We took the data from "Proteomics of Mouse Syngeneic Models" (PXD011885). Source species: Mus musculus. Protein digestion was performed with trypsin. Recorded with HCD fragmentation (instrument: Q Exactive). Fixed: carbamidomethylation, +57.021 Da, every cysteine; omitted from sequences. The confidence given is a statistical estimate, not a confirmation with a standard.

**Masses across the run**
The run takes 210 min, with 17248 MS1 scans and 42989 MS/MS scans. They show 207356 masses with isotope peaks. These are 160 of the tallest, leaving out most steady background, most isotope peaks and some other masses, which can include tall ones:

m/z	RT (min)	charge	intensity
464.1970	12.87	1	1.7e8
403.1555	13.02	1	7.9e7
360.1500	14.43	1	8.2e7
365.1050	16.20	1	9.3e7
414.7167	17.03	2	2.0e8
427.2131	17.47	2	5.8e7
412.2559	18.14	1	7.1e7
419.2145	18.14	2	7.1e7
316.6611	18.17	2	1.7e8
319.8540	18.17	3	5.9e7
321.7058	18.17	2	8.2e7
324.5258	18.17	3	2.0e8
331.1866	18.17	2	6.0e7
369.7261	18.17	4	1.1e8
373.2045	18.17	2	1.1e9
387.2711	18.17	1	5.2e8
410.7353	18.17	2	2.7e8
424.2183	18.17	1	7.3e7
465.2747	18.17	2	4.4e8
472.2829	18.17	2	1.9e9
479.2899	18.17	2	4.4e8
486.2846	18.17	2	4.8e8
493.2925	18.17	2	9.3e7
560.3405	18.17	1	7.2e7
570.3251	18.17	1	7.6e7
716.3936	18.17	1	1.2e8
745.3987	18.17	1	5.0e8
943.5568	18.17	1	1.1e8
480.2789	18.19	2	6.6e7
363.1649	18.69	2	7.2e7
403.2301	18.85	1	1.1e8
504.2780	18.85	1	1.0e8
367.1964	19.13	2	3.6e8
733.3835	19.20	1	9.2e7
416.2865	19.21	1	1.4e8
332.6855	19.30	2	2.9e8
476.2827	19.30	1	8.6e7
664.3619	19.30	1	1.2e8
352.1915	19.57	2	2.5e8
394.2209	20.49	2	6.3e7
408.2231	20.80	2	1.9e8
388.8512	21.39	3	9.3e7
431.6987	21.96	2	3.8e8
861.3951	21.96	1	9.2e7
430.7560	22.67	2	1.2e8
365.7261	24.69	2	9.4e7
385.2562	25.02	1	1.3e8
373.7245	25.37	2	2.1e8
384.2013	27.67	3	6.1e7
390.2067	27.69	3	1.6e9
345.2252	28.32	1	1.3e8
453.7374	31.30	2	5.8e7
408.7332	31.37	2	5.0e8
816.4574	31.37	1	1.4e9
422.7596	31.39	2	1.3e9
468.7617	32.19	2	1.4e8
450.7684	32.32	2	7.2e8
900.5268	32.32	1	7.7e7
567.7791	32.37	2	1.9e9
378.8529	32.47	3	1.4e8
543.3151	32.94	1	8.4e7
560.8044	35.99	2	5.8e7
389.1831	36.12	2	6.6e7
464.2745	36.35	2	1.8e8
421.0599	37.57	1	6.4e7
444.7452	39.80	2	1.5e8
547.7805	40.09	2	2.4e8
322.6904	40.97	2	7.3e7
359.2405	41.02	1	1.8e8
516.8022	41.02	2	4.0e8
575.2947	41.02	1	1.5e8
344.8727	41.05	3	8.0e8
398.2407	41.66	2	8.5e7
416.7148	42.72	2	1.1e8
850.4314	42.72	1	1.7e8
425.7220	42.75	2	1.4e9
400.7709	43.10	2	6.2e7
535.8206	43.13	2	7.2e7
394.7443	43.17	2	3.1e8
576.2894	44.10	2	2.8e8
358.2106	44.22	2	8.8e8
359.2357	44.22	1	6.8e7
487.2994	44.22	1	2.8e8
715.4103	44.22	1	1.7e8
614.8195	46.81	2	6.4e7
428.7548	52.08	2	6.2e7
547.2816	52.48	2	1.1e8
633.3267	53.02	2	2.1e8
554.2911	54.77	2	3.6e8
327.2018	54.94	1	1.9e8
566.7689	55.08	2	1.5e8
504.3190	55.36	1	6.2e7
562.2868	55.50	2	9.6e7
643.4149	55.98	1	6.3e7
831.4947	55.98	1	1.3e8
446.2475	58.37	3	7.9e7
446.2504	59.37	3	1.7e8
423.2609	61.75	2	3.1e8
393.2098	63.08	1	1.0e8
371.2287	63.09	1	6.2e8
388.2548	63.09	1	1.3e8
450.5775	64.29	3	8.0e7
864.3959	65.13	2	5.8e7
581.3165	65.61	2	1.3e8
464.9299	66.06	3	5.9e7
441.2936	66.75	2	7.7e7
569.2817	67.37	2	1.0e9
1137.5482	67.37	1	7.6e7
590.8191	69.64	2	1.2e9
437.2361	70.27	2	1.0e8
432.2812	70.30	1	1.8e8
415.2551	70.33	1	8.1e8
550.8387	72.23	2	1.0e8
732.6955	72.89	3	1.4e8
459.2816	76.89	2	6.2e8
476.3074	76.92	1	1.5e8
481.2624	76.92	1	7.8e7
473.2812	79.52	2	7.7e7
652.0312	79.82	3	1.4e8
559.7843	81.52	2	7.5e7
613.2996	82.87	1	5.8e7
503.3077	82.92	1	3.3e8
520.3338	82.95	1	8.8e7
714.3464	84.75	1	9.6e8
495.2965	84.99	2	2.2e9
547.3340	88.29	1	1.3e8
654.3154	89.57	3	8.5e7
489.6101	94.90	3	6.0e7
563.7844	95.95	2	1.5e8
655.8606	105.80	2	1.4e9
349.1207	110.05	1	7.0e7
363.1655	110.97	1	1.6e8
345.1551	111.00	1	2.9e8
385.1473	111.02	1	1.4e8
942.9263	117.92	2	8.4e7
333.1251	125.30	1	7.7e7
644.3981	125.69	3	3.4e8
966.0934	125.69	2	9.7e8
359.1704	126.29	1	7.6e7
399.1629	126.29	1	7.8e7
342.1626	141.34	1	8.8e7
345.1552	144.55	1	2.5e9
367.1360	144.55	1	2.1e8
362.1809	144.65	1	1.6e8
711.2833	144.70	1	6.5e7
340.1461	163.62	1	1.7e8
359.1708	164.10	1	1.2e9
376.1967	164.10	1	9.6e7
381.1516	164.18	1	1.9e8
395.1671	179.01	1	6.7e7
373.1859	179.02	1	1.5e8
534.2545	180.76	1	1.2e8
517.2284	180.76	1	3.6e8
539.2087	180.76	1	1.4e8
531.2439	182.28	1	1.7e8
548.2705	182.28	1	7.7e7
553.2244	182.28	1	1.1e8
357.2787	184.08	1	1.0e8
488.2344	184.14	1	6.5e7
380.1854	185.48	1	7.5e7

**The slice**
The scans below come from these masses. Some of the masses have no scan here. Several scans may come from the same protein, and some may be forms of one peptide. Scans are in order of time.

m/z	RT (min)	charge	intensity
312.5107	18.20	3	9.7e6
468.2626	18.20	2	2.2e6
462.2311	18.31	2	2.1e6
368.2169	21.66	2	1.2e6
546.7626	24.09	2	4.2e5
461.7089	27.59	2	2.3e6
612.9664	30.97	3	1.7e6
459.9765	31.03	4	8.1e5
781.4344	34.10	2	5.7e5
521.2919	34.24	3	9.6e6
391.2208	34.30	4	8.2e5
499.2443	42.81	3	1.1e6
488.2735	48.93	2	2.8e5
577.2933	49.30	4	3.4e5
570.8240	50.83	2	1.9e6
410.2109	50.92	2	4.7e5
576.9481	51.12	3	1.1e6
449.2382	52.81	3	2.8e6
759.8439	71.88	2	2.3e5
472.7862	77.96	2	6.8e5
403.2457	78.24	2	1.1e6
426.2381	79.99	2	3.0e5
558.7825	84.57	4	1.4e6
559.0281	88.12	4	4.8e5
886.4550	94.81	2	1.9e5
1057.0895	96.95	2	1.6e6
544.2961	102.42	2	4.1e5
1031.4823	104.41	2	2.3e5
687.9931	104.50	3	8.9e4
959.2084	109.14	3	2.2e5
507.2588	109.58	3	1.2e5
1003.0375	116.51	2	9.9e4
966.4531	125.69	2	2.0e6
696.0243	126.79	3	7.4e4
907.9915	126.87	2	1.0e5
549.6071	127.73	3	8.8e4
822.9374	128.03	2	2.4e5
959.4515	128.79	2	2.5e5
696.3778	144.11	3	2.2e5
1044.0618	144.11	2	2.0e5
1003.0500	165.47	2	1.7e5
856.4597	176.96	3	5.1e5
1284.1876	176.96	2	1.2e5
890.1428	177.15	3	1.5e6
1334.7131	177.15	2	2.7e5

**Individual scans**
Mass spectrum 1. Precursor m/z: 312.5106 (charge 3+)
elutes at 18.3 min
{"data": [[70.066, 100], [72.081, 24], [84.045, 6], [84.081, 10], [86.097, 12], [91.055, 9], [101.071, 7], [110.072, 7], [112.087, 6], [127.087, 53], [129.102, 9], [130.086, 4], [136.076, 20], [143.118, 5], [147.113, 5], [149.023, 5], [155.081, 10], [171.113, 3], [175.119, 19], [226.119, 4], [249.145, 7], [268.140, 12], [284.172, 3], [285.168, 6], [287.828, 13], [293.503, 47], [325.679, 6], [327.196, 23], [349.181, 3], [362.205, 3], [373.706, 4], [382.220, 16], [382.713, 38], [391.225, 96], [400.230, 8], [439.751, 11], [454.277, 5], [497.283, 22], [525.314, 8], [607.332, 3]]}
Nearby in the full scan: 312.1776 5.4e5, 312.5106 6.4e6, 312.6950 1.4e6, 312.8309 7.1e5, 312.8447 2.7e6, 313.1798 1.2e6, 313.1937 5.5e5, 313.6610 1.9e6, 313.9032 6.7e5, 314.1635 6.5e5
Fragment assignments: 70.066 imm. P; 84.045 imm. Q-NH3; 101.071 imm. Q; 112.087 imm. R-NH3; 127.087 a2; 155.081 b2; 175.119 y1; 226.119 internal PQ; 249.145 y4++; 285.168 y2-H2O; 293.503 y7+++; 327.196 y5++; 382.220 y3-H2O; 382.713 y6-NH3++; 391.225 y6++; 400.230 y3; 439.751 y7++; 497.283 y4
ID: GPQRPPQR
Conf.: 99%

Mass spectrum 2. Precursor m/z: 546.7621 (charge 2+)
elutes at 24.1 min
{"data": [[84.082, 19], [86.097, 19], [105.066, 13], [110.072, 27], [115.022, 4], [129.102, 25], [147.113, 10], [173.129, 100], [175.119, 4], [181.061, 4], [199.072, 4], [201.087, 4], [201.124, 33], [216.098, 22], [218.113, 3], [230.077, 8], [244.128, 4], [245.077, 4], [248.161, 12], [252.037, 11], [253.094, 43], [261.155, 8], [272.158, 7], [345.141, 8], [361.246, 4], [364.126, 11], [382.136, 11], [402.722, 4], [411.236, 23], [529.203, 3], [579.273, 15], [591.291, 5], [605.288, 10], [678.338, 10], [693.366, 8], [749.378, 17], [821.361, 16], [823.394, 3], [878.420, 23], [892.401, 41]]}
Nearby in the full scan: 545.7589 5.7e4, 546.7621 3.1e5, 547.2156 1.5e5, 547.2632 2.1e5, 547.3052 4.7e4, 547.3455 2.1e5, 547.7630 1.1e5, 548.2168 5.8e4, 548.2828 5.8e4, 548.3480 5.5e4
Fragment assignments: 84.082 imm. K-NH3; 86.097 imm. L/I; 129.102 y1-H2O; 147.113 y1; 173.129 a2; 201.124 b2; 216.098 internal SQ; 244.128 y2-NH3; 261.155 y2; 272.158 b3; 345.141 internal ESQ; 605.288 y5; 821.361 y7; 892.401 y8
ID: SIASESQENK
Conf.: 99%

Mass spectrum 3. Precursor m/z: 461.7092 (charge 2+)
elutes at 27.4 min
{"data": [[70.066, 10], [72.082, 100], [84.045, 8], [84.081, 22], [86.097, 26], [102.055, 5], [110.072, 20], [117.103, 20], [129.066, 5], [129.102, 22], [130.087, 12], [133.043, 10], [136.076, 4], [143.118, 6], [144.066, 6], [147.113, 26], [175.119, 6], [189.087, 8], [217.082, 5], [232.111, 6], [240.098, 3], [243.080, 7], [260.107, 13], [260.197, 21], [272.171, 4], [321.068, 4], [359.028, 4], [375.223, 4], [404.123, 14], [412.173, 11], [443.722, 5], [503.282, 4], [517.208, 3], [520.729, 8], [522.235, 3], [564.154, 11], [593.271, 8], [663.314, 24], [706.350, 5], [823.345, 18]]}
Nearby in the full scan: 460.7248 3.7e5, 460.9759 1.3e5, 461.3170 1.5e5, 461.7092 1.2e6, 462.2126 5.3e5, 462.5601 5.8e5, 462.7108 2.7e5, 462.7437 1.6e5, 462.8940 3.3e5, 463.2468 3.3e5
Fragment assignments: 72.082 imm. V; 84.045 imm. Q-NH3; 84.081 imm. K-NH3; 86.097 imm. L/I; 129.102 y1-H2O; 130.087 y1-NH3; 133.043 imm. C(cam); 147.113 y1; 232.111 a2; 260.107 b2; 260.197 y2; 321.068 internal CC; 375.223 y3; 404.123 internal CQD; 412.173 y6++; 503.282 y4; 517.208 internal CQDI; 564.154 internal CCQD; 663.314 y5; 823.345 y6
ID: VCCQDIK
Conf.: 99%

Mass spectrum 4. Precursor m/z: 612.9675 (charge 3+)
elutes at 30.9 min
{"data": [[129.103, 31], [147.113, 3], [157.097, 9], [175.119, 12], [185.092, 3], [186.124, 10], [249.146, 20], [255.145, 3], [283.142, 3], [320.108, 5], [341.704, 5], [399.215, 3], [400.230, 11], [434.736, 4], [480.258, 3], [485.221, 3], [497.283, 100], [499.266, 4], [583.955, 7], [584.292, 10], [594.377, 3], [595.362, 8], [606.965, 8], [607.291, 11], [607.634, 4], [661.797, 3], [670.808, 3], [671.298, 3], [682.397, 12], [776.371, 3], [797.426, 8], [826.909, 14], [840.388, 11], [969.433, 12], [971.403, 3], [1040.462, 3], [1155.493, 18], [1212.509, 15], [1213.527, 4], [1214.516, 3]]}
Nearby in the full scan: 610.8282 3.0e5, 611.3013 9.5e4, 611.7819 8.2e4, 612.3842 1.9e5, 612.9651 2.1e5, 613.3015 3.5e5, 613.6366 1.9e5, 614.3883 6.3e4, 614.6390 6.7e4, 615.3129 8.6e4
Fragment assignments: 157.097 a2; 175.119 y1; 185.092 b2; 186.124 internal GK; 249.146 y4++; 341.704 y6++; 399.215 y7++; 400.230 y3; 434.736 y8++; 480.258 y4-NH3; 485.221 b9++; 497.283 y4; 499.266 b5; 583.955 y16+++; 584.292 y16+++ isotope; 606.965 precursor-H2O+++; 607.291 precursor-NH3+++; 661.797 b13-H2O++; 670.808 b13++; 682.397 y6; 797.426 y7; 826.909 y15++; 840.388 b8; 969.433 b9; 1040.462 b10; 1155.493 b11; 1212.509 b12
ID: SPGTRPEDEADGKPPQR
Conf.: 99%

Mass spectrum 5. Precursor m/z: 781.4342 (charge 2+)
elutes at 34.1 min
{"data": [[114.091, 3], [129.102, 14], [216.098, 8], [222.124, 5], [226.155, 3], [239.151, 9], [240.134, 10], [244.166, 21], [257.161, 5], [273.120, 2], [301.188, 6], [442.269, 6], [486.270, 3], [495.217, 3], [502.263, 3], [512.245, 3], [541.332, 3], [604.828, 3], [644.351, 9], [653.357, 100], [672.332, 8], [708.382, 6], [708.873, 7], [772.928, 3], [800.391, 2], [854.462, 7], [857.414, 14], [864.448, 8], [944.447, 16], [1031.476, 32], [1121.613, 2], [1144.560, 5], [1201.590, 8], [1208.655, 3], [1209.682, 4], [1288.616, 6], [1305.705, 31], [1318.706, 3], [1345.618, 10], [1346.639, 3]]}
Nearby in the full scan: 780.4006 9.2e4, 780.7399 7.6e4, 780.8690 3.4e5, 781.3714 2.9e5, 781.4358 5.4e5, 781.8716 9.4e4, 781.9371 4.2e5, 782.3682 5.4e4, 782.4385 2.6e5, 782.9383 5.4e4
Fragment assignments: 129.102 y1-H2O; 226.155 y2-H2O; 239.151 b2-H2O; 240.134 b2-NH3; 244.166 y2; 257.161 b2; 442.269 y4; 502.263 b9-H2O++; 541.332 y5; 604.828 y11++; 644.351 y12-H2O++; 653.357 y12++; 708.382 b13++; 708.873 y13-NH3++; 772.928 precursor-NH3++; 854.462 y8; 1208.655 y11; 1305.705 y12; 1318.706 b12
ID: KQPPKEPSEVPTPK
Conf.: 99%
Probably mixed in: SQGSGLSSGGAGEGQGPK, charge 2, m/z 780.87; its peaks: 216.098 b2; 273.120 b3; 301.188 y3; 486.270 y5; 672.332 y7; 800.391 y9; 857.414 y10; 944.447 y11; 1031.476 y12; 1144.560 y13; 1288.616 y15

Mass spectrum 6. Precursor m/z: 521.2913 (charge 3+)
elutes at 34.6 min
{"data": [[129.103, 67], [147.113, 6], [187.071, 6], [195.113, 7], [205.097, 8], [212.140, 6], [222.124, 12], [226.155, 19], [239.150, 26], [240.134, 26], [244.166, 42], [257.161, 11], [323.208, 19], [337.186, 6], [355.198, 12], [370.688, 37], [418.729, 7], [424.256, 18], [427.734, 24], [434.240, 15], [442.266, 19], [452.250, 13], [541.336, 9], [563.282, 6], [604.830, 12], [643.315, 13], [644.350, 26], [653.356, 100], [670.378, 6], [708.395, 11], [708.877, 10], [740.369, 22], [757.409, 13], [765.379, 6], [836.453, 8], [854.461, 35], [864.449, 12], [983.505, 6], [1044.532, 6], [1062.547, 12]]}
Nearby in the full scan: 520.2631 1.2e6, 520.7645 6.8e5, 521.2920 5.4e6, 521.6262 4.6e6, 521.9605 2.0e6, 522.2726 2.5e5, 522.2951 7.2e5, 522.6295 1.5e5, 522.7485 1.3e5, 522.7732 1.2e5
The same neutral mass as scan 5, in a different charge state and at about the same time. The peaks in common include scan 5's b2, y2, y4, y5, y8, y11++ and y12++.
Fragment assignments: 129.103 y1-H2O; 147.113 y1; 195.113 internal PP; 226.155 y2-H2O; 239.150 b2-H2O; 240.134 b2-NH3; 244.166 y2; 257.161 b2; 323.208 internal PPK; 337.186 b3-NH3; 355.198 internal PKE; 418.729 y8-H2O++; 424.256 y4-H2O; 427.734 y8++; 434.240 b4-NH3; 442.266 y4; 452.250 internal PPKE; 541.336 y5; 604.830 y11++; 644.350 y12-H2O++; 653.356 y12++; 670.378 y6; 708.877 y13-NH3++; 757.409 y7; 836.453 y8-H2O; 854.461 y8; 983.505 y9
ID: KQPPKEPSEVPTPK
Conf.: 99%

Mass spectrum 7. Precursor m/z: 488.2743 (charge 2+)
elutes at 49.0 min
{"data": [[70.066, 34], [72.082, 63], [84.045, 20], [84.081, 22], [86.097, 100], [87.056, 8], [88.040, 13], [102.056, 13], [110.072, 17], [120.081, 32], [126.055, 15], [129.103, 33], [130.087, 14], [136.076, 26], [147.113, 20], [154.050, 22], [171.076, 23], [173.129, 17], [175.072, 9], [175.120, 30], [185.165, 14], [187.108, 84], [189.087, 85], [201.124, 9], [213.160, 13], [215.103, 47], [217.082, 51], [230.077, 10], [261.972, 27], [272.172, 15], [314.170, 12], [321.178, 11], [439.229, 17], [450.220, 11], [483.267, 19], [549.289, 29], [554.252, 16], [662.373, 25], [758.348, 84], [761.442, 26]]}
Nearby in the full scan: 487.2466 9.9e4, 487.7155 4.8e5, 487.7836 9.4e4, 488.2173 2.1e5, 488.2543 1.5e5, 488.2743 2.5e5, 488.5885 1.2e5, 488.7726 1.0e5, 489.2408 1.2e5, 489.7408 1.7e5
Fragment assignments: 72.082 imm. V; 84.045 imm. E-H2O; 84.081 imm. K-NH3; 86.097 imm. L/I; 88.040 a1; 102.056 imm. E; 129.103 y1-H2O; 130.087 y1-NH3; 147.113 y1; 175.072 internal SS; 185.165 internal VI-CO; 187.108 a2; 189.087 internal ES-CO; 213.160 internal VI; 215.103 b2; 217.082 internal ES; 314.170 b3; 321.178 y3; 450.220 y4; 549.289 y5; 662.373 y6; 761.442 y7
ID: DVVIVESSK
Conf.: 99%

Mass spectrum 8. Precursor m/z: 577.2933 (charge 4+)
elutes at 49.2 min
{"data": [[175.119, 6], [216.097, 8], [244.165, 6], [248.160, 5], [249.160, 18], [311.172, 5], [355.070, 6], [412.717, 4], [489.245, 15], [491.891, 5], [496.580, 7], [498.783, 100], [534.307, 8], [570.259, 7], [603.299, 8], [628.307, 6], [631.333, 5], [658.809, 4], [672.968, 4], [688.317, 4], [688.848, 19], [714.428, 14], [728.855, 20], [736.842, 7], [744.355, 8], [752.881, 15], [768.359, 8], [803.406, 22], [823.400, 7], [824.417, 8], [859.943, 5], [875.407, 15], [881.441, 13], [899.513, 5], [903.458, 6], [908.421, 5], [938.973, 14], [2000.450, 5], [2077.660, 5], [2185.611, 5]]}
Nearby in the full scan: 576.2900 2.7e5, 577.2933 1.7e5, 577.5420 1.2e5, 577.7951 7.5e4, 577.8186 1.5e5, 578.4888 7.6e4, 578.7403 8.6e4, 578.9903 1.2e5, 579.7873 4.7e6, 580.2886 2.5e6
Fragment assignments: 248.160 y2; 570.259 b6-H2O; 603.299 y5; 631.333 y11++; 688.848 y12++; 744.355 y13-NH3++; 752.881 y13++; 803.406 y14++; 859.943 y15++; 903.458 y16++; 938.973 y17++
ID: VDSQASITQDSDSIKKPEETK
Conf.: 90%

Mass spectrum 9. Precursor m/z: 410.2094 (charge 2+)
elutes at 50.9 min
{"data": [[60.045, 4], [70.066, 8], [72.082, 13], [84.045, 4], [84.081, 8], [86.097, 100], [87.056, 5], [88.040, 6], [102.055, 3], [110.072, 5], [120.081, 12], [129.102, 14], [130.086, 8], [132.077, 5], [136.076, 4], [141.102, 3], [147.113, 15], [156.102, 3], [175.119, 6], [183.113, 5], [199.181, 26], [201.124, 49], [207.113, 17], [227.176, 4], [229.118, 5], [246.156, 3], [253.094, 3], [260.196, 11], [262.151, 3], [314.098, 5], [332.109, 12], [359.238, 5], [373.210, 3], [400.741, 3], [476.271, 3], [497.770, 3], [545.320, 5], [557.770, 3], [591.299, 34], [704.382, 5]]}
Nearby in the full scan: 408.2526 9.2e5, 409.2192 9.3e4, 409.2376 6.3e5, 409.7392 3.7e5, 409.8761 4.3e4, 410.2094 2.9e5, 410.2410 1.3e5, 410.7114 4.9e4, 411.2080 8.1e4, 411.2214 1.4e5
Fragment assignments: 60.045 imm. S; 84.045 imm. E-H2O; 84.081 imm. K-NH3; 86.097 imm. L/I; 88.040 a1; 102.055 imm. E; 129.102 y1-H2O; 130.086 y1-NH3; 147.113 y1; 201.124 a2; 229.118 b2; 260.196 y2; 314.098 internal EDS-H2O; 332.109 internal EDS; 591.299 y5; 704.382 y6
ID: DIEDSIK
Conf.: 65%
Could also be: DISEDLK, probability 25%
The evidence is split between these peptides.

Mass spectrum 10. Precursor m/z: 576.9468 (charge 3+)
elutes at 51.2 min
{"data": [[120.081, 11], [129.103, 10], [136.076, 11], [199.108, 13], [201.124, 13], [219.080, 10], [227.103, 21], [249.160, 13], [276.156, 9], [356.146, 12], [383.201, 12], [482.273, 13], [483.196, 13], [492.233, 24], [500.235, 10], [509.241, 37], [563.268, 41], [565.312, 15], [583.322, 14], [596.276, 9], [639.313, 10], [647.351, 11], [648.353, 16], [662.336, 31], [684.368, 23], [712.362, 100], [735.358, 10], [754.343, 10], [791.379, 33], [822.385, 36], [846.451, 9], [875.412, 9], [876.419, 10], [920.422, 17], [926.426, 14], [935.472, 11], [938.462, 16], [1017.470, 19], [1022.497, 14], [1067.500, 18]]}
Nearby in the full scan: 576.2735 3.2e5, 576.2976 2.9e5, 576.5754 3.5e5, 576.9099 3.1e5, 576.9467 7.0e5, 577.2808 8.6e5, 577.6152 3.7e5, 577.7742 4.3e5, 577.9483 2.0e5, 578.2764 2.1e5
Fragment assignments: 129.103 y1-H2O; 199.108 internal PE-CO; 201.124 internal VT; 227.103 internal PE; 276.156 y2; 356.146 internal EPE; 383.201 b3; 482.273 b4; 492.233 y4; 500.235 y9-H2O++; 509.241 y9++; 563.268 y5; 565.312 b5-H2O; 583.322 b5; 662.336 y6; 684.368 a6; 712.362 b6; 791.379 y7; 920.422 y8; 938.462 b8; 1017.470 y9; 1067.500 b9
ID: RPEVTEPEEVASEEK
Conf.: 99%

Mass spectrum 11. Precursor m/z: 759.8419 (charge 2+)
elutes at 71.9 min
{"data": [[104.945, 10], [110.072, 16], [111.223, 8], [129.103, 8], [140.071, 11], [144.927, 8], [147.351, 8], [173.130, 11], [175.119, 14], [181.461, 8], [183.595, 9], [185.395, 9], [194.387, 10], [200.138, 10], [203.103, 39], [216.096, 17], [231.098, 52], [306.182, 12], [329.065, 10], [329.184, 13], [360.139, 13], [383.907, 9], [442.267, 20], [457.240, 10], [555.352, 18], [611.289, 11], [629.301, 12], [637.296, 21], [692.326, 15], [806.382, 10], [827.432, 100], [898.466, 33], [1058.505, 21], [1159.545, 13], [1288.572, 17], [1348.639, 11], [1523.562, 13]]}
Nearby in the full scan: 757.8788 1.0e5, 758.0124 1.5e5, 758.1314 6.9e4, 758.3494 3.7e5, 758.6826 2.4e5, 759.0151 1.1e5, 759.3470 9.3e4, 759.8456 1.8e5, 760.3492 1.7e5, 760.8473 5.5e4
Fragment assignments: 129.103 y1-H2O; 203.103 a2; 231.098 b2; 360.139 b3; 457.240 y3; 827.432 y7; 898.466 y8; 1058.505 y9; 1159.545 y10; 1288.572 y11
ID: TEETCAPSVSYFK
Conf.: 99%

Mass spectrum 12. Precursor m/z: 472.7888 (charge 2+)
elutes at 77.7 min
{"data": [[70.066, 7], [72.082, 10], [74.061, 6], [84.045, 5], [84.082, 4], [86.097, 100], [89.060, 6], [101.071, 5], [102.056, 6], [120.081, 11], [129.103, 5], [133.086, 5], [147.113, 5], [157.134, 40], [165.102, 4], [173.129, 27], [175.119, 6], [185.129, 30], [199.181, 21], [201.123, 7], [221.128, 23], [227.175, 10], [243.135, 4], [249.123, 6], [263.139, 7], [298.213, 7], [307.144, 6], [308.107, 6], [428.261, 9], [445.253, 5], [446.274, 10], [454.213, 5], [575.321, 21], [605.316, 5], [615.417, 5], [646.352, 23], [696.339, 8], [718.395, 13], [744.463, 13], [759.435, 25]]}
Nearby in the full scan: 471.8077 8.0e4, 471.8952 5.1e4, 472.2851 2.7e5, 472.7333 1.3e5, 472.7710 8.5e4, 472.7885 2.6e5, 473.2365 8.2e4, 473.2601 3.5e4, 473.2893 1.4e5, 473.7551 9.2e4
Fragment assignments: 84.045 imm. E-H2O; 84.082 imm. K-NH3; 86.097 imm. L/I; 102.056 imm. E; 129.103 y1-H2O; 147.113 y1; 199.181 a2; 227.175 b2; 605.316 y5; 718.395 y6
ID: LLIESLEK
Conf.: 45%
Could also be: AILAELTGR with an M+1 precursor, probability 20%
The evidence is split between these peptides.

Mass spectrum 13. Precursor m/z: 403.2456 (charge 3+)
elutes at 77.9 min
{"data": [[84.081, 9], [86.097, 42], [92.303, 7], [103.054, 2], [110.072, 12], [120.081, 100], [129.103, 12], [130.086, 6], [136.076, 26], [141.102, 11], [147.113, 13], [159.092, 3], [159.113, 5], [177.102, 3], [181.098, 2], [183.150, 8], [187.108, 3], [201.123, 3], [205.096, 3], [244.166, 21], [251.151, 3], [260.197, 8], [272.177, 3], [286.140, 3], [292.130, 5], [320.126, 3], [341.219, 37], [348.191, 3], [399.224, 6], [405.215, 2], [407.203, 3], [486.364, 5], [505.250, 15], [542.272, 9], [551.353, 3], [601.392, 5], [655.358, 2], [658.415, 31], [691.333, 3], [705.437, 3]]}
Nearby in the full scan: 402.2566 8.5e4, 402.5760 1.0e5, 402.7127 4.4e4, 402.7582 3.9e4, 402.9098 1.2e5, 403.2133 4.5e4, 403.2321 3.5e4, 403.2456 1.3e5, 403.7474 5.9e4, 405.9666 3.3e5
Fragment assignments: -
ID: unidentified

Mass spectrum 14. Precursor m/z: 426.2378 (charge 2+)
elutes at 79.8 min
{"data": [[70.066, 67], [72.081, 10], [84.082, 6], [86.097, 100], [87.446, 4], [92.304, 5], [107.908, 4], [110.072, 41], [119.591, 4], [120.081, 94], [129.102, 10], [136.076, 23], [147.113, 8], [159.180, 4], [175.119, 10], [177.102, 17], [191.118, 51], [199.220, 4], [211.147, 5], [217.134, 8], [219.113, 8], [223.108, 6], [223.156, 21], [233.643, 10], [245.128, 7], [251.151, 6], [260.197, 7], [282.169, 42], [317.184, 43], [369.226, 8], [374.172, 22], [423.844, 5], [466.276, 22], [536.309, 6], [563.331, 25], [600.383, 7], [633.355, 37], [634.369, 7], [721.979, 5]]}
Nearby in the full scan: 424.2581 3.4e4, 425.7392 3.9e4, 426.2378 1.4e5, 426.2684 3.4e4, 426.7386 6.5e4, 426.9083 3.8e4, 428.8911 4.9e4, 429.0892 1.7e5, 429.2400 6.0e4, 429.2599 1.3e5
Fragment assignments: -
ID: none found

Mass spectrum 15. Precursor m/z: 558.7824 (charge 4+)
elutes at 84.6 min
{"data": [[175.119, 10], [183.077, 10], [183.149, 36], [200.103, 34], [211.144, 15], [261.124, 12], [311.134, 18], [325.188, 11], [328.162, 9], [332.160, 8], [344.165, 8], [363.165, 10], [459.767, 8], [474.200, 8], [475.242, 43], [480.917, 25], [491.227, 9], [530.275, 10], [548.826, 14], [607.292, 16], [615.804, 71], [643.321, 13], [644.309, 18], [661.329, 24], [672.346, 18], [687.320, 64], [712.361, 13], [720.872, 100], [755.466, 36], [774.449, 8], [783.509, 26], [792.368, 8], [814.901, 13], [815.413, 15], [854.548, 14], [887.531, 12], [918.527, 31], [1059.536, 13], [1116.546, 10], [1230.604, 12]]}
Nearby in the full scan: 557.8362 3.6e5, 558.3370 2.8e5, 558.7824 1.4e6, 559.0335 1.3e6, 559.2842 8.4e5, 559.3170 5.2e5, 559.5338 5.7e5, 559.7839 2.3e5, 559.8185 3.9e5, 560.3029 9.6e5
Fragment assignments: 175.119 y1; 183.077 b2-NH3; 183.149 internal PI-CO; 200.103 b2; 211.144 internal PI; 311.134 b3-NH3; 325.188 internal PIN; 328.162 b3; 344.165 y5++; 363.165 internal AQY; 474.200 b4-NH3; 475.242 y3; 480.917 y12+++; 491.227 b4; 530.275 y8++; 607.292 y10-NH3++; 615.804 y10++; 643.321 b6-H2O; 644.309 b6-NH3; 661.329 b6; 672.346 y11++; 687.320 y5; 712.361 y12-NH3++; 720.872 y12++; 792.368 b7; 814.901 y14++; 815.413 y6; 1059.536 y8; 1116.546 b10; 1230.604 y10
ID: QAQYLGMPINGPFKPDHYR
Conf.: 99%

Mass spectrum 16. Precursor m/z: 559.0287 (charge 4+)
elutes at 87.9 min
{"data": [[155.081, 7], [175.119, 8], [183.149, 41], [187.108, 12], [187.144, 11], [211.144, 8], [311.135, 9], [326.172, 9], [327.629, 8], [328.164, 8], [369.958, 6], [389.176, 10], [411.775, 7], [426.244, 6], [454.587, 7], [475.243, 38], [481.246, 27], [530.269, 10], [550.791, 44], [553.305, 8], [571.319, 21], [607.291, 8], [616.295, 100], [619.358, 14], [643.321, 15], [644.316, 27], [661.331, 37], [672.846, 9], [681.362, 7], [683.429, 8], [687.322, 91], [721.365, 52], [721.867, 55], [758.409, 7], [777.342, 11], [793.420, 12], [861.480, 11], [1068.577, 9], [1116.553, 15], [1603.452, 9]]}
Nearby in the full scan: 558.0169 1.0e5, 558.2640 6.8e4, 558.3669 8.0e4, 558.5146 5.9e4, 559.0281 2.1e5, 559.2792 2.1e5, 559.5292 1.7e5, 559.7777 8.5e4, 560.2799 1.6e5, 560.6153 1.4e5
Compared with scan 15, this peptide measures about 0.99 Da heavier. The peaks in common include scan 15's b3, b6, y1, y3, y5 and y8++. Shifted by that mass, divided by the ion's charge: scan 15's y10++ to 616.295, y11++ to 672.846, y12++ to 721.365, y12+++ to 481.246.
Fragment assignments: 155.081 internal GP; 175.119 y1; 183.149 internal PI-CO; 211.144 internal PI; 311.135 b3-NH3; 326.172 internal PIN[+0.9840]; 328.164 b3; 475.243 y3; 481.246 y12+++; 530.269 y8++; 607.291 y10-H2O++; 616.295 y10++; 643.321 b6-H2O; 644.316 b6-NH3; 661.331 b6; 672.846 y11++; 687.322 y5; 721.365 y12++; 721.867 y12++ isotope; 1116.553 y9
ID: QAQYLGMPIN[+0.9840]GPFKPDHYR
Conf.: 98%

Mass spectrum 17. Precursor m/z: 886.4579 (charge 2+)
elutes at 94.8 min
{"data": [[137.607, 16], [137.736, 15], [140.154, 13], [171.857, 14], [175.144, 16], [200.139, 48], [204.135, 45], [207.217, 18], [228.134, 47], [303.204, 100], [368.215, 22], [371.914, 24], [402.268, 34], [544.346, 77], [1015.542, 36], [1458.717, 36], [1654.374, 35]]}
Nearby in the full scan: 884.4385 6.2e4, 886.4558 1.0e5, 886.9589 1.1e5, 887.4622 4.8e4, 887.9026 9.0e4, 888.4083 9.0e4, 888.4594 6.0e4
Fragment assignments: 200.139 a2; 204.135 y2; 228.134 b2; 303.204 y3; 402.268 y4; 544.346 y6; 1015.542 y10
ID: NLSWQQEQDVAAVVGK
Conf.: 90%

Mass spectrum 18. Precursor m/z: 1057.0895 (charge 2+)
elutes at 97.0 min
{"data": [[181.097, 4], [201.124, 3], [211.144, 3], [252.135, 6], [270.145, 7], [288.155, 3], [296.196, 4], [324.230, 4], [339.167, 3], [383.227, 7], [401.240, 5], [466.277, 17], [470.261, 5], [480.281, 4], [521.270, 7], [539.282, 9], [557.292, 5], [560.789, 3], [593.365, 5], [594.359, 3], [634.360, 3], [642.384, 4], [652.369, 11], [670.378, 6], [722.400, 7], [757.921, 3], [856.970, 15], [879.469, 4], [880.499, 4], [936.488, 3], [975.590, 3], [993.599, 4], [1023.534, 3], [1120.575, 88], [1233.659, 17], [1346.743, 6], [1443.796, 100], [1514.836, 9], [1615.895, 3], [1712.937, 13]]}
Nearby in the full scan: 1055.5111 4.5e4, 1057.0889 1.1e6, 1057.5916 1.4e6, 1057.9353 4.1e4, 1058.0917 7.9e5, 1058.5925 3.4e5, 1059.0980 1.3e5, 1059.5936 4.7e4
Fragment assignments: 201.124 b2; 211.144 internal PI; 252.135 internal PTA-H2O; 270.145 internal PTA; 288.155 internal SLS; 296.196 b3-H2O; 324.230 internal PIL; 339.167 internal PSGP; 383.227 b4-H2O; 401.240 b4; 466.277 y4; 480.281 b5-H2O; 560.789 y11++; 593.365 internal PTAPIL; 642.384 a7; 652.369 b7-H2O; 670.378 b7; 722.400 y14++; 757.921 y15++; 856.970 y17++; 879.469 y8; 936.488 y9; 975.590 b10-H2O; 993.599 b10; 1120.575 y11; 1233.659 y12; 1346.743 y13; 1443.796 y14; 1514.836 y15; 1615.895 y16; 1712.937 y17
ID: LSLSPTAPILPSGPSTQPPPR
Conf.: 75%

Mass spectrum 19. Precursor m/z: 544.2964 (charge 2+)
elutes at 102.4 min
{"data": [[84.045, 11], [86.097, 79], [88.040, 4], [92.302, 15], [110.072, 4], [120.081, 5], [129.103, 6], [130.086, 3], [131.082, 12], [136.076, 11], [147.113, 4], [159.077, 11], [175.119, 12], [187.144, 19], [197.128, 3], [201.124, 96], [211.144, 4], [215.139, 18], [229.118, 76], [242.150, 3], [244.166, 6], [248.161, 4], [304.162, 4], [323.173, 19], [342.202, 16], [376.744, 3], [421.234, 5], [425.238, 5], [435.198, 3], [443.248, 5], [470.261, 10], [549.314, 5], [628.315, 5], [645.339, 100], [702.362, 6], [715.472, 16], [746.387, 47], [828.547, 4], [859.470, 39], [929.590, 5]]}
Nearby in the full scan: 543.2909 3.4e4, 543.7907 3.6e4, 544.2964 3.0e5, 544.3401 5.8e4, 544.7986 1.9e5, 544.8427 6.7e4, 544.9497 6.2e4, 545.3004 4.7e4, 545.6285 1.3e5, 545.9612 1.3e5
Fragment assignments: 84.045 imm. E-H2O; 86.097 imm. L/I; 88.040 a1; 175.119 y1; 187.144 internal LT-CO; 197.128 internal LT-H2O; 201.124 a2; 211.144 internal PL; 215.139 internal LT; 229.118 b2; 304.162 y2; 323.173 y5++; 342.202 b3; 421.234 y7-H2O++; 425.238 b4-H2O; 435.198 y3; 443.248 b4; 628.315 y5-NH3; 645.339 y5; 746.387 y6; 859.470 y7
ID: DLLTPLMER
Conf.: 99%

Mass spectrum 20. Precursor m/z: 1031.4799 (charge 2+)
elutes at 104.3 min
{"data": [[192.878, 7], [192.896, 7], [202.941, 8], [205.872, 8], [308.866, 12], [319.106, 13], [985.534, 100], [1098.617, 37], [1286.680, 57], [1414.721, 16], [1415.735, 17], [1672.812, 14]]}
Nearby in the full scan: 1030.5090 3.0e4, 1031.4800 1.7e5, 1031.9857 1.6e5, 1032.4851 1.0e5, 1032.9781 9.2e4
Fragment assignments: 319.106 b3; 985.534 y9; 1098.617 y10; 1286.680 y12; 1414.721 y13; 1415.735 y13 isotope; 1672.812 y15
ID: SCAAEEQGMLPEDLSGVIR
Conf.: 90%

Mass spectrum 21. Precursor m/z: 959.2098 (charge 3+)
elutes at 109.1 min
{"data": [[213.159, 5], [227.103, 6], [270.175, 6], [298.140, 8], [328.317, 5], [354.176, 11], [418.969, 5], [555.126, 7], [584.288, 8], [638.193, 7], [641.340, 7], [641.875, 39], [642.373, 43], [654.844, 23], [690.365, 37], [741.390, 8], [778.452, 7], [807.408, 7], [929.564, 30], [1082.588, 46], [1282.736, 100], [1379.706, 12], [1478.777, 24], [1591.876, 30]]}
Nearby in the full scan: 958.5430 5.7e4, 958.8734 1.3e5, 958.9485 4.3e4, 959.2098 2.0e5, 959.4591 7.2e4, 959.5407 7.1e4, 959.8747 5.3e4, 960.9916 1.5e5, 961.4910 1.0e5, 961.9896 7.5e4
Fragment assignments: 929.564 y7; 1379.706 b14; 1478.777 b15; 1591.876 b16
ID: STFDAASFIGGIVLVLGVQAVIFFLYK
Conf.: 60%

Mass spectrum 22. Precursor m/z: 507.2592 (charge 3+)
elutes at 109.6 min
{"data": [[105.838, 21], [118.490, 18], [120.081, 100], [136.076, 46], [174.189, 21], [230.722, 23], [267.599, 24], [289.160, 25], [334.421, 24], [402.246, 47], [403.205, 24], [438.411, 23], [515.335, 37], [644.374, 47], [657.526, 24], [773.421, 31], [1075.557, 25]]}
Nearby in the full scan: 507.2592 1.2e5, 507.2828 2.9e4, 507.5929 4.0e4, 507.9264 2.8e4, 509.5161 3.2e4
Fragment assignments: 136.076 imm. Y; 289.160 y2; 402.246 y3; 515.335 y4; 644.374 y5; 773.421 y6
ID: QMNPYIEEILNR
Conf.: 90%

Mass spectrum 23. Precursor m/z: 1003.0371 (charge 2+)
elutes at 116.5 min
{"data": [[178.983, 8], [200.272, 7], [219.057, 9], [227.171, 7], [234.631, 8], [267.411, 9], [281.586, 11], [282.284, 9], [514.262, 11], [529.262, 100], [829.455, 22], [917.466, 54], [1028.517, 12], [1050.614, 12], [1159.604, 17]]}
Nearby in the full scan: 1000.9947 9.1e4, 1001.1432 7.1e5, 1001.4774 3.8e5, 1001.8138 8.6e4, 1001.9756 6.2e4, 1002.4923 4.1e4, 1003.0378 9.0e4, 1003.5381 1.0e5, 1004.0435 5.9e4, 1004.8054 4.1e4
Fragment assignments: 529.262 y5; 829.455 b8-NH3; 917.466 y8; 1028.517 y9-H2O; 1159.604 y10
ID: VNTFSALLLEPYKPPSTQ
Conf.: 60%

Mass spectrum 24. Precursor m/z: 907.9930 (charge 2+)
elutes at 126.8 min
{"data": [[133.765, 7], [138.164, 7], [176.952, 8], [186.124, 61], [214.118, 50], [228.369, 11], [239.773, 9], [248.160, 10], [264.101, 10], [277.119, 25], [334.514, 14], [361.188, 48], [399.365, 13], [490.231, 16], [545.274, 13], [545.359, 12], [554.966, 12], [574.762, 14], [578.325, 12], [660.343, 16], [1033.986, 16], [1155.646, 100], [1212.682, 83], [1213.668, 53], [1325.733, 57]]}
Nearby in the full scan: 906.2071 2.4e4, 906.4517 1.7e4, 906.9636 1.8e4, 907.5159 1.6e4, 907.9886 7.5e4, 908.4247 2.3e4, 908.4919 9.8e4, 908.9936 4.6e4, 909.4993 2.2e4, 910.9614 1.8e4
Fragment assignments: 186.124 a2; 214.118 b2; 277.119 internal FE; 361.188 b3; 490.231 b4; 578.325 y11++; 660.343 b6; 1155.646 y11; 1212.682 y12; 1325.733 y13
ID: NVFELGPPVMLDAATLK
Conf.: 90%

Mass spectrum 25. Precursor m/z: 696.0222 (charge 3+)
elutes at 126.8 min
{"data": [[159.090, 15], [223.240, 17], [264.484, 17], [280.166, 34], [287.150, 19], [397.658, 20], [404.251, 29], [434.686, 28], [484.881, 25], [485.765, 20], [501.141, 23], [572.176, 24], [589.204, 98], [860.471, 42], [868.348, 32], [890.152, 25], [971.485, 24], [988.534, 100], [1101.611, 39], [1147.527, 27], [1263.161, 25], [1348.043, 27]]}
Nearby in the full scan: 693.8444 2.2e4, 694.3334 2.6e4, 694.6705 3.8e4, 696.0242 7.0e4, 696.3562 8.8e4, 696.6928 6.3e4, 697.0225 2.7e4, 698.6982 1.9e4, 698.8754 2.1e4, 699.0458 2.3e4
Fragment assignments: 404.251 y4; 485.765 y9-H2O++; 501.141 b4-NH3; 572.176 b5-NH3; 589.204 b5; 860.471 y8; 988.534 y9; 1101.611 y10
ID: QCNDAPISVLQEDIVGSLK
Conf.: 90%

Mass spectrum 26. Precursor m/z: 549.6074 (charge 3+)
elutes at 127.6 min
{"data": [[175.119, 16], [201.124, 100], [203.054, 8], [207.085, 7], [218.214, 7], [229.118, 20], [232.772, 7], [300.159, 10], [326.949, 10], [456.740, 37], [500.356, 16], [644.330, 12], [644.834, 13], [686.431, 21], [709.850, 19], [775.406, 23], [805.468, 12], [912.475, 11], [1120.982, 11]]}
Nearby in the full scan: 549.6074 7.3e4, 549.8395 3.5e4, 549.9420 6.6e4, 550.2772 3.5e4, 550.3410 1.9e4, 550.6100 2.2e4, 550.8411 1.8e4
Fragment assignments: 175.119 y1; 201.124 a2; 229.118 b2; 456.740 y7++; 500.356 y4; 644.330 y10++; 644.834 y10++ isotope; 709.850 y11++; 775.406 y6; 912.475 y7
ID: DLMDIFHCDVLIR
Conf.: 99%

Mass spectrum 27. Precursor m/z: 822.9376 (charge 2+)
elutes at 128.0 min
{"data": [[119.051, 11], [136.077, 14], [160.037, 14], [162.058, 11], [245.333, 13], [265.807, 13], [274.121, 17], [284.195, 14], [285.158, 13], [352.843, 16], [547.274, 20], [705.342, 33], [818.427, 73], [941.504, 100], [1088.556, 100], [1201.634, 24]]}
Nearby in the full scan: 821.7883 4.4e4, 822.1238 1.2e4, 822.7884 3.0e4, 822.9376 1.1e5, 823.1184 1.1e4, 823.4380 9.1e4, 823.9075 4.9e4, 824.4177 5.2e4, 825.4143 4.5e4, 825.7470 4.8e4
Fragment assignments: 274.121 internal LC; 284.195 b3; 285.158 internal LGN; 547.274 y5; 705.342 y7; 818.427 y8; 1088.556 y11; 1201.634 y12
ID: GLLCLGNVISALGDDK
Conf.: 90%

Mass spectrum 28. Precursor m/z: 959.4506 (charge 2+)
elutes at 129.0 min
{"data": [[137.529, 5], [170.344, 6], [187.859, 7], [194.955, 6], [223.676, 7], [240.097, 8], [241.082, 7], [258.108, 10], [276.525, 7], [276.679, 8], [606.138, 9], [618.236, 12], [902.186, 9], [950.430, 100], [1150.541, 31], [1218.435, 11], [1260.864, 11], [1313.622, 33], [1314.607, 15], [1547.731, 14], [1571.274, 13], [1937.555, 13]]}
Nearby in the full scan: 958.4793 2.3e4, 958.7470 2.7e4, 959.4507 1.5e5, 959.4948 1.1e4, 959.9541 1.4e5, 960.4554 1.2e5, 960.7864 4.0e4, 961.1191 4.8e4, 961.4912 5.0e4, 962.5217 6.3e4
Fragment assignments: 240.097 b2-H2O; 241.082 b2-NH3; 258.108 b2; 950.430 y7; 1150.541 y9; 1313.622 y10; 1547.731 y12
ID: QELSFYSIPEFDEWK
Conf.: 90%

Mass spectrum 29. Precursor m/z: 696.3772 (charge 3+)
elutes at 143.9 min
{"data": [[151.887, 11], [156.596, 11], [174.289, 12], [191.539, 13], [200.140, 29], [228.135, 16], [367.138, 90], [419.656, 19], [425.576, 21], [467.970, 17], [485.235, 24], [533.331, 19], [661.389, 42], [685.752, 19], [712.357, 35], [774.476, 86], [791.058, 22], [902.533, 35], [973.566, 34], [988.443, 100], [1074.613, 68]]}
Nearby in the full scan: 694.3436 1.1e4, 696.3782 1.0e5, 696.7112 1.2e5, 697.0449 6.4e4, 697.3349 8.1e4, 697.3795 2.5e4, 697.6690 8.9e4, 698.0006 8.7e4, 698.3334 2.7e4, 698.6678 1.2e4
Fragment assignments: 200.140 a2; 228.135 b2; 485.235 b4; 533.331 y5; 661.389 y6; 712.357 b6; 774.476 y7; 902.533 y8; 973.566 y9; 1074.613 y10
ID: NLQEQVMAVTAQIQALTTK
Conf.: 99%

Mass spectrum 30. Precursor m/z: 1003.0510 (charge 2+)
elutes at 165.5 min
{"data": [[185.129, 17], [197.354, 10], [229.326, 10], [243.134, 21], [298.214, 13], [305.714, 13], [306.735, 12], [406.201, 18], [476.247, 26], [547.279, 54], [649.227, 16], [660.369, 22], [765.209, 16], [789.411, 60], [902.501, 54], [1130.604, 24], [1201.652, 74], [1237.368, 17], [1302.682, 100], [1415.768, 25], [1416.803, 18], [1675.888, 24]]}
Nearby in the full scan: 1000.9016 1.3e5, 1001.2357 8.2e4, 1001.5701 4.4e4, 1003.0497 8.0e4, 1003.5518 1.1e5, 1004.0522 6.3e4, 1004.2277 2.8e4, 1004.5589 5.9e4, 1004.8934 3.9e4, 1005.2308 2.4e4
Fragment assignments: 185.129 b2; 243.134 internal LE; 298.214 b3; 476.247 y5; 547.279 y6; 660.369 y7; 789.411 y8; 902.501 y9; 1130.604 y11; 1201.652 y12; 1302.682 y13; 1415.768 y14
ID: AILEYLTAEVLELAGNASK
Conf.: 99%

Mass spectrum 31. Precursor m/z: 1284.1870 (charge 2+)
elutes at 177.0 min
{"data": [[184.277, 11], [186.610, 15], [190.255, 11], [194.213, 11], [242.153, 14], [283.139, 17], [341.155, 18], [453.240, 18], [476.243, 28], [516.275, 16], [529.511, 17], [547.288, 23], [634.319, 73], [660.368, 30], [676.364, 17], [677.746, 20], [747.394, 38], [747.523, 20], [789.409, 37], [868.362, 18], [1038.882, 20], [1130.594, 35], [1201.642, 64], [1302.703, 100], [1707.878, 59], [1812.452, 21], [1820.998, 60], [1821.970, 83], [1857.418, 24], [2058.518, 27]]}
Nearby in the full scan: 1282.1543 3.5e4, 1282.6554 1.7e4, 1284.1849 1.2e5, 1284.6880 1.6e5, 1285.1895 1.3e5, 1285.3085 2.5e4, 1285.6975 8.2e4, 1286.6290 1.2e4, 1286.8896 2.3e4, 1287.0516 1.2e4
Against scan 30, the neutral mass is about 562.27 Da heavier. The peaks in common include that scan's y5, y6, y7, y8, y11, y12 and y13. Moved by the same mass: scan 30's b2 to 747.394 (b8 here).
Fragment assignments: 242.153 b3; 476.243 y5; 547.288 y6; 634.319 b7; 660.368 y7; 747.394 b8; 789.409 y8; 1130.594 y11; 1201.642 y12; 1302.703 y13; 1707.878 y16; 1820.998 y17
ID: AAVYSAAILEYLTAEVLELAGNASK
Conf.: 90%

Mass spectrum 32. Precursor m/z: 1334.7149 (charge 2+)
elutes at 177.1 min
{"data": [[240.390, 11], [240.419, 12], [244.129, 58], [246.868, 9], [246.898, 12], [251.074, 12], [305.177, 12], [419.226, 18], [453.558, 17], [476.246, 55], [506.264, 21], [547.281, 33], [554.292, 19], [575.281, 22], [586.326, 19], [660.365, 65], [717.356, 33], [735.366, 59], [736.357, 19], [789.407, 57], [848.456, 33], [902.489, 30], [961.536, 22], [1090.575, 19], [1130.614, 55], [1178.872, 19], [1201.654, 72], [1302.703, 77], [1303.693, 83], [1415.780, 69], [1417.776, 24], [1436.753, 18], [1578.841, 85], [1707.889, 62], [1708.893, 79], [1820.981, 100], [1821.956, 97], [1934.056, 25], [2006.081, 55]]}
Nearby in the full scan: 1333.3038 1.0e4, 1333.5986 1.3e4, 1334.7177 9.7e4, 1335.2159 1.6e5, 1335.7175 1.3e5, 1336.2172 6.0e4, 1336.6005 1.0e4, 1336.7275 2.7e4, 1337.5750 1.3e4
Against scan 31, this peptide measures about 101.06 Da heavier. Shared peaks include scan 31's y6, y7, y8, y11, y12, y13, y16 and y17. Moved by the same mass: scan 31's b7 to 735.366 (b8 here), b8 to 848.456 (b9 here).
Fragment assignments: 244.129 b3; 305.177 y3; 419.226 y4; 476.246 y5; 506.264 b5; 547.281 y6; 575.281 b6-H2O; 660.365 y7; 717.356 b8-H2O; 735.366 b8; 789.407 y8; 848.456 b9; 902.489 y9; 961.536 b10; 1090.575 b11; 1130.614 y11; 1201.654 y12; 1302.703 y13; 1415.780 y14; 1578.841 y15; 1707.889 y16; 1708.893 y16 isotope; 1820.981 y17; 1934.056 y18
ID: TAAVYSAAILEYLTAEVLELAGNASK
Conf.: 99%

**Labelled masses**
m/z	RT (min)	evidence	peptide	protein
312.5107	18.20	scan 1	GPQRPPQR	Slc16a3
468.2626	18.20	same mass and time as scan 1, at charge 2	GPQRPPQR	Slc16a3
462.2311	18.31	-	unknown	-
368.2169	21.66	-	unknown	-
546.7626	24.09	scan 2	SIASESQENK	Kif4
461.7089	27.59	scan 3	VCCQDIK	Ftsj3
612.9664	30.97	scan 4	SPGTRPEDEADGKPPQR	Slc6a6
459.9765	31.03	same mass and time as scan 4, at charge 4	SPGTRPEDEADGKPPQR	Slc6a6
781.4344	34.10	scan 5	KQPPKEPSEVPTPK	a variant or close relative of Hmga1
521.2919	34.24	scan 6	KQPPKEPSEVPTPK	a variant or close relative of Hmga1
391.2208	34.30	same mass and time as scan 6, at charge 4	KQPPKEPSEVPTPK	a variant or close relative of Hmga1
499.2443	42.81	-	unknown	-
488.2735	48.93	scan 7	DVVIVESSK	Chaf1a
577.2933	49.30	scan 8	VDSQASITQDSDSIKKPEETK	Nipbl
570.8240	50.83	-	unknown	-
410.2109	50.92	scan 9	DIEDSIK (uncertain)	Anxa3, if the peptide is right
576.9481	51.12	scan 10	RPEVTEPEEVASEEK	Slc16a3
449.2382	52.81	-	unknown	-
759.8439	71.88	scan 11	TEETCAPSVSYFK	Ccnd1
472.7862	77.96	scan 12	LLIESLEK (only a guess)	Tbc1d15, if the peptide is right
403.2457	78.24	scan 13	unknown	-
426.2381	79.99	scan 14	unknown	-
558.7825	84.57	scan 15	QAQYLGMPINGPFKPDHYR	Ahcy
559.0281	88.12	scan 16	QAQYLGMPIN[+0.9840]GPFKPDHYR	Ahcy
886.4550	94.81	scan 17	NLSWQQEQDVAAVVGK	Mia3
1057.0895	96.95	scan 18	LSLSPTAPILPSGPSTQPPPR (uncertain)	-
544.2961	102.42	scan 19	DLLTPLMER	Xpot
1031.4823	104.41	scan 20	SCAAEEQGMLPEDLSGVIR	Gnai2
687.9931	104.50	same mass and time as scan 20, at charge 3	SCAAEEQGMLPEDLSGVIR	Gnai2
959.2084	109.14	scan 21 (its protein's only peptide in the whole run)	STFDAASFIGGIVLVLGVQAVIFFLYK (uncertain)	Cd164, if the peptide is right (rests on one peptide)
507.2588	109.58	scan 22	QMNPYIEEILNR	Xpot
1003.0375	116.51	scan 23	VNTFSALLLEPYKPPSTQ (uncertain)	Get3, if the peptide is right
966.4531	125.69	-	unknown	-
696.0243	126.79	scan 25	QCNDAPISVLQEDIVGSLK	Nipbl
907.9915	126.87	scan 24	NVFELGPPVMLDAATLK	Ifrd1
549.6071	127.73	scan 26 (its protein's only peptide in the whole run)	DLMDIFHCDVLIR	Eral1 (rests on one peptide)
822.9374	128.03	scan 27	GLLCLGNVISALGDDK	Kif4
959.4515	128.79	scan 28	QELSFYSIPEFDEWK	Top2b
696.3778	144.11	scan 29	NLQEQVMAVTAQIQALTTK	Ngdn
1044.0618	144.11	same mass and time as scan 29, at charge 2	NLQEQVMAVTAQIQALTTK	Ngdn
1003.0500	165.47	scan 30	AILEYLTAEVLELAGNASK	H2az1 (or a close relative)
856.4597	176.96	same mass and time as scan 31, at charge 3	AAVYSAAILEYLTAEVLELAGNASK	H2az1 (or a close relative)
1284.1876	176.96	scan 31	AAVYSAAILEYLTAEVLELAGNASK	H2az1 (or a close relative)
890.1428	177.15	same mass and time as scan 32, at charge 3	TAAVYSAAILEYLTAEVLELAGNASK	H2az1 (or a close relative)
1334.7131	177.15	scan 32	TAAVYSAAILEYLTAEVLELAGNASK	H2az1 (or a close relative)

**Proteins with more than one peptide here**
- Scans 1 and 10: 2 peptides of Monocarboxylate transporter 4 (Slc16a3, P57787). These scans cover residues 213-220 and 419-433 of its 470 residues.
- Scans 2 and 27: 2 peptides of Chromosome-associated kinesin KIF4 (Kif4, P33174). These scans cover residues 267-282 and 1194-1203 of its 1231 residues.
- Scans 8 and 25: 2 peptides of Nipped-B-like protein (Nipbl, Q6KCD5). These scans cover residues 551-590 of its 2798 residues.
- Scans 19 and 22: 2 peptides of Exportin-T (Xpot, Q9CRT8). These scans cover residues 559-570 and 620-628 of its 963 residues.
- Scans 30, 31 and 32: 3 peptides of Histone H2A.Z (H2az1, P0C0S6). These scans cover residues 50-75 of its 128 residues. Each could also come from a close relative.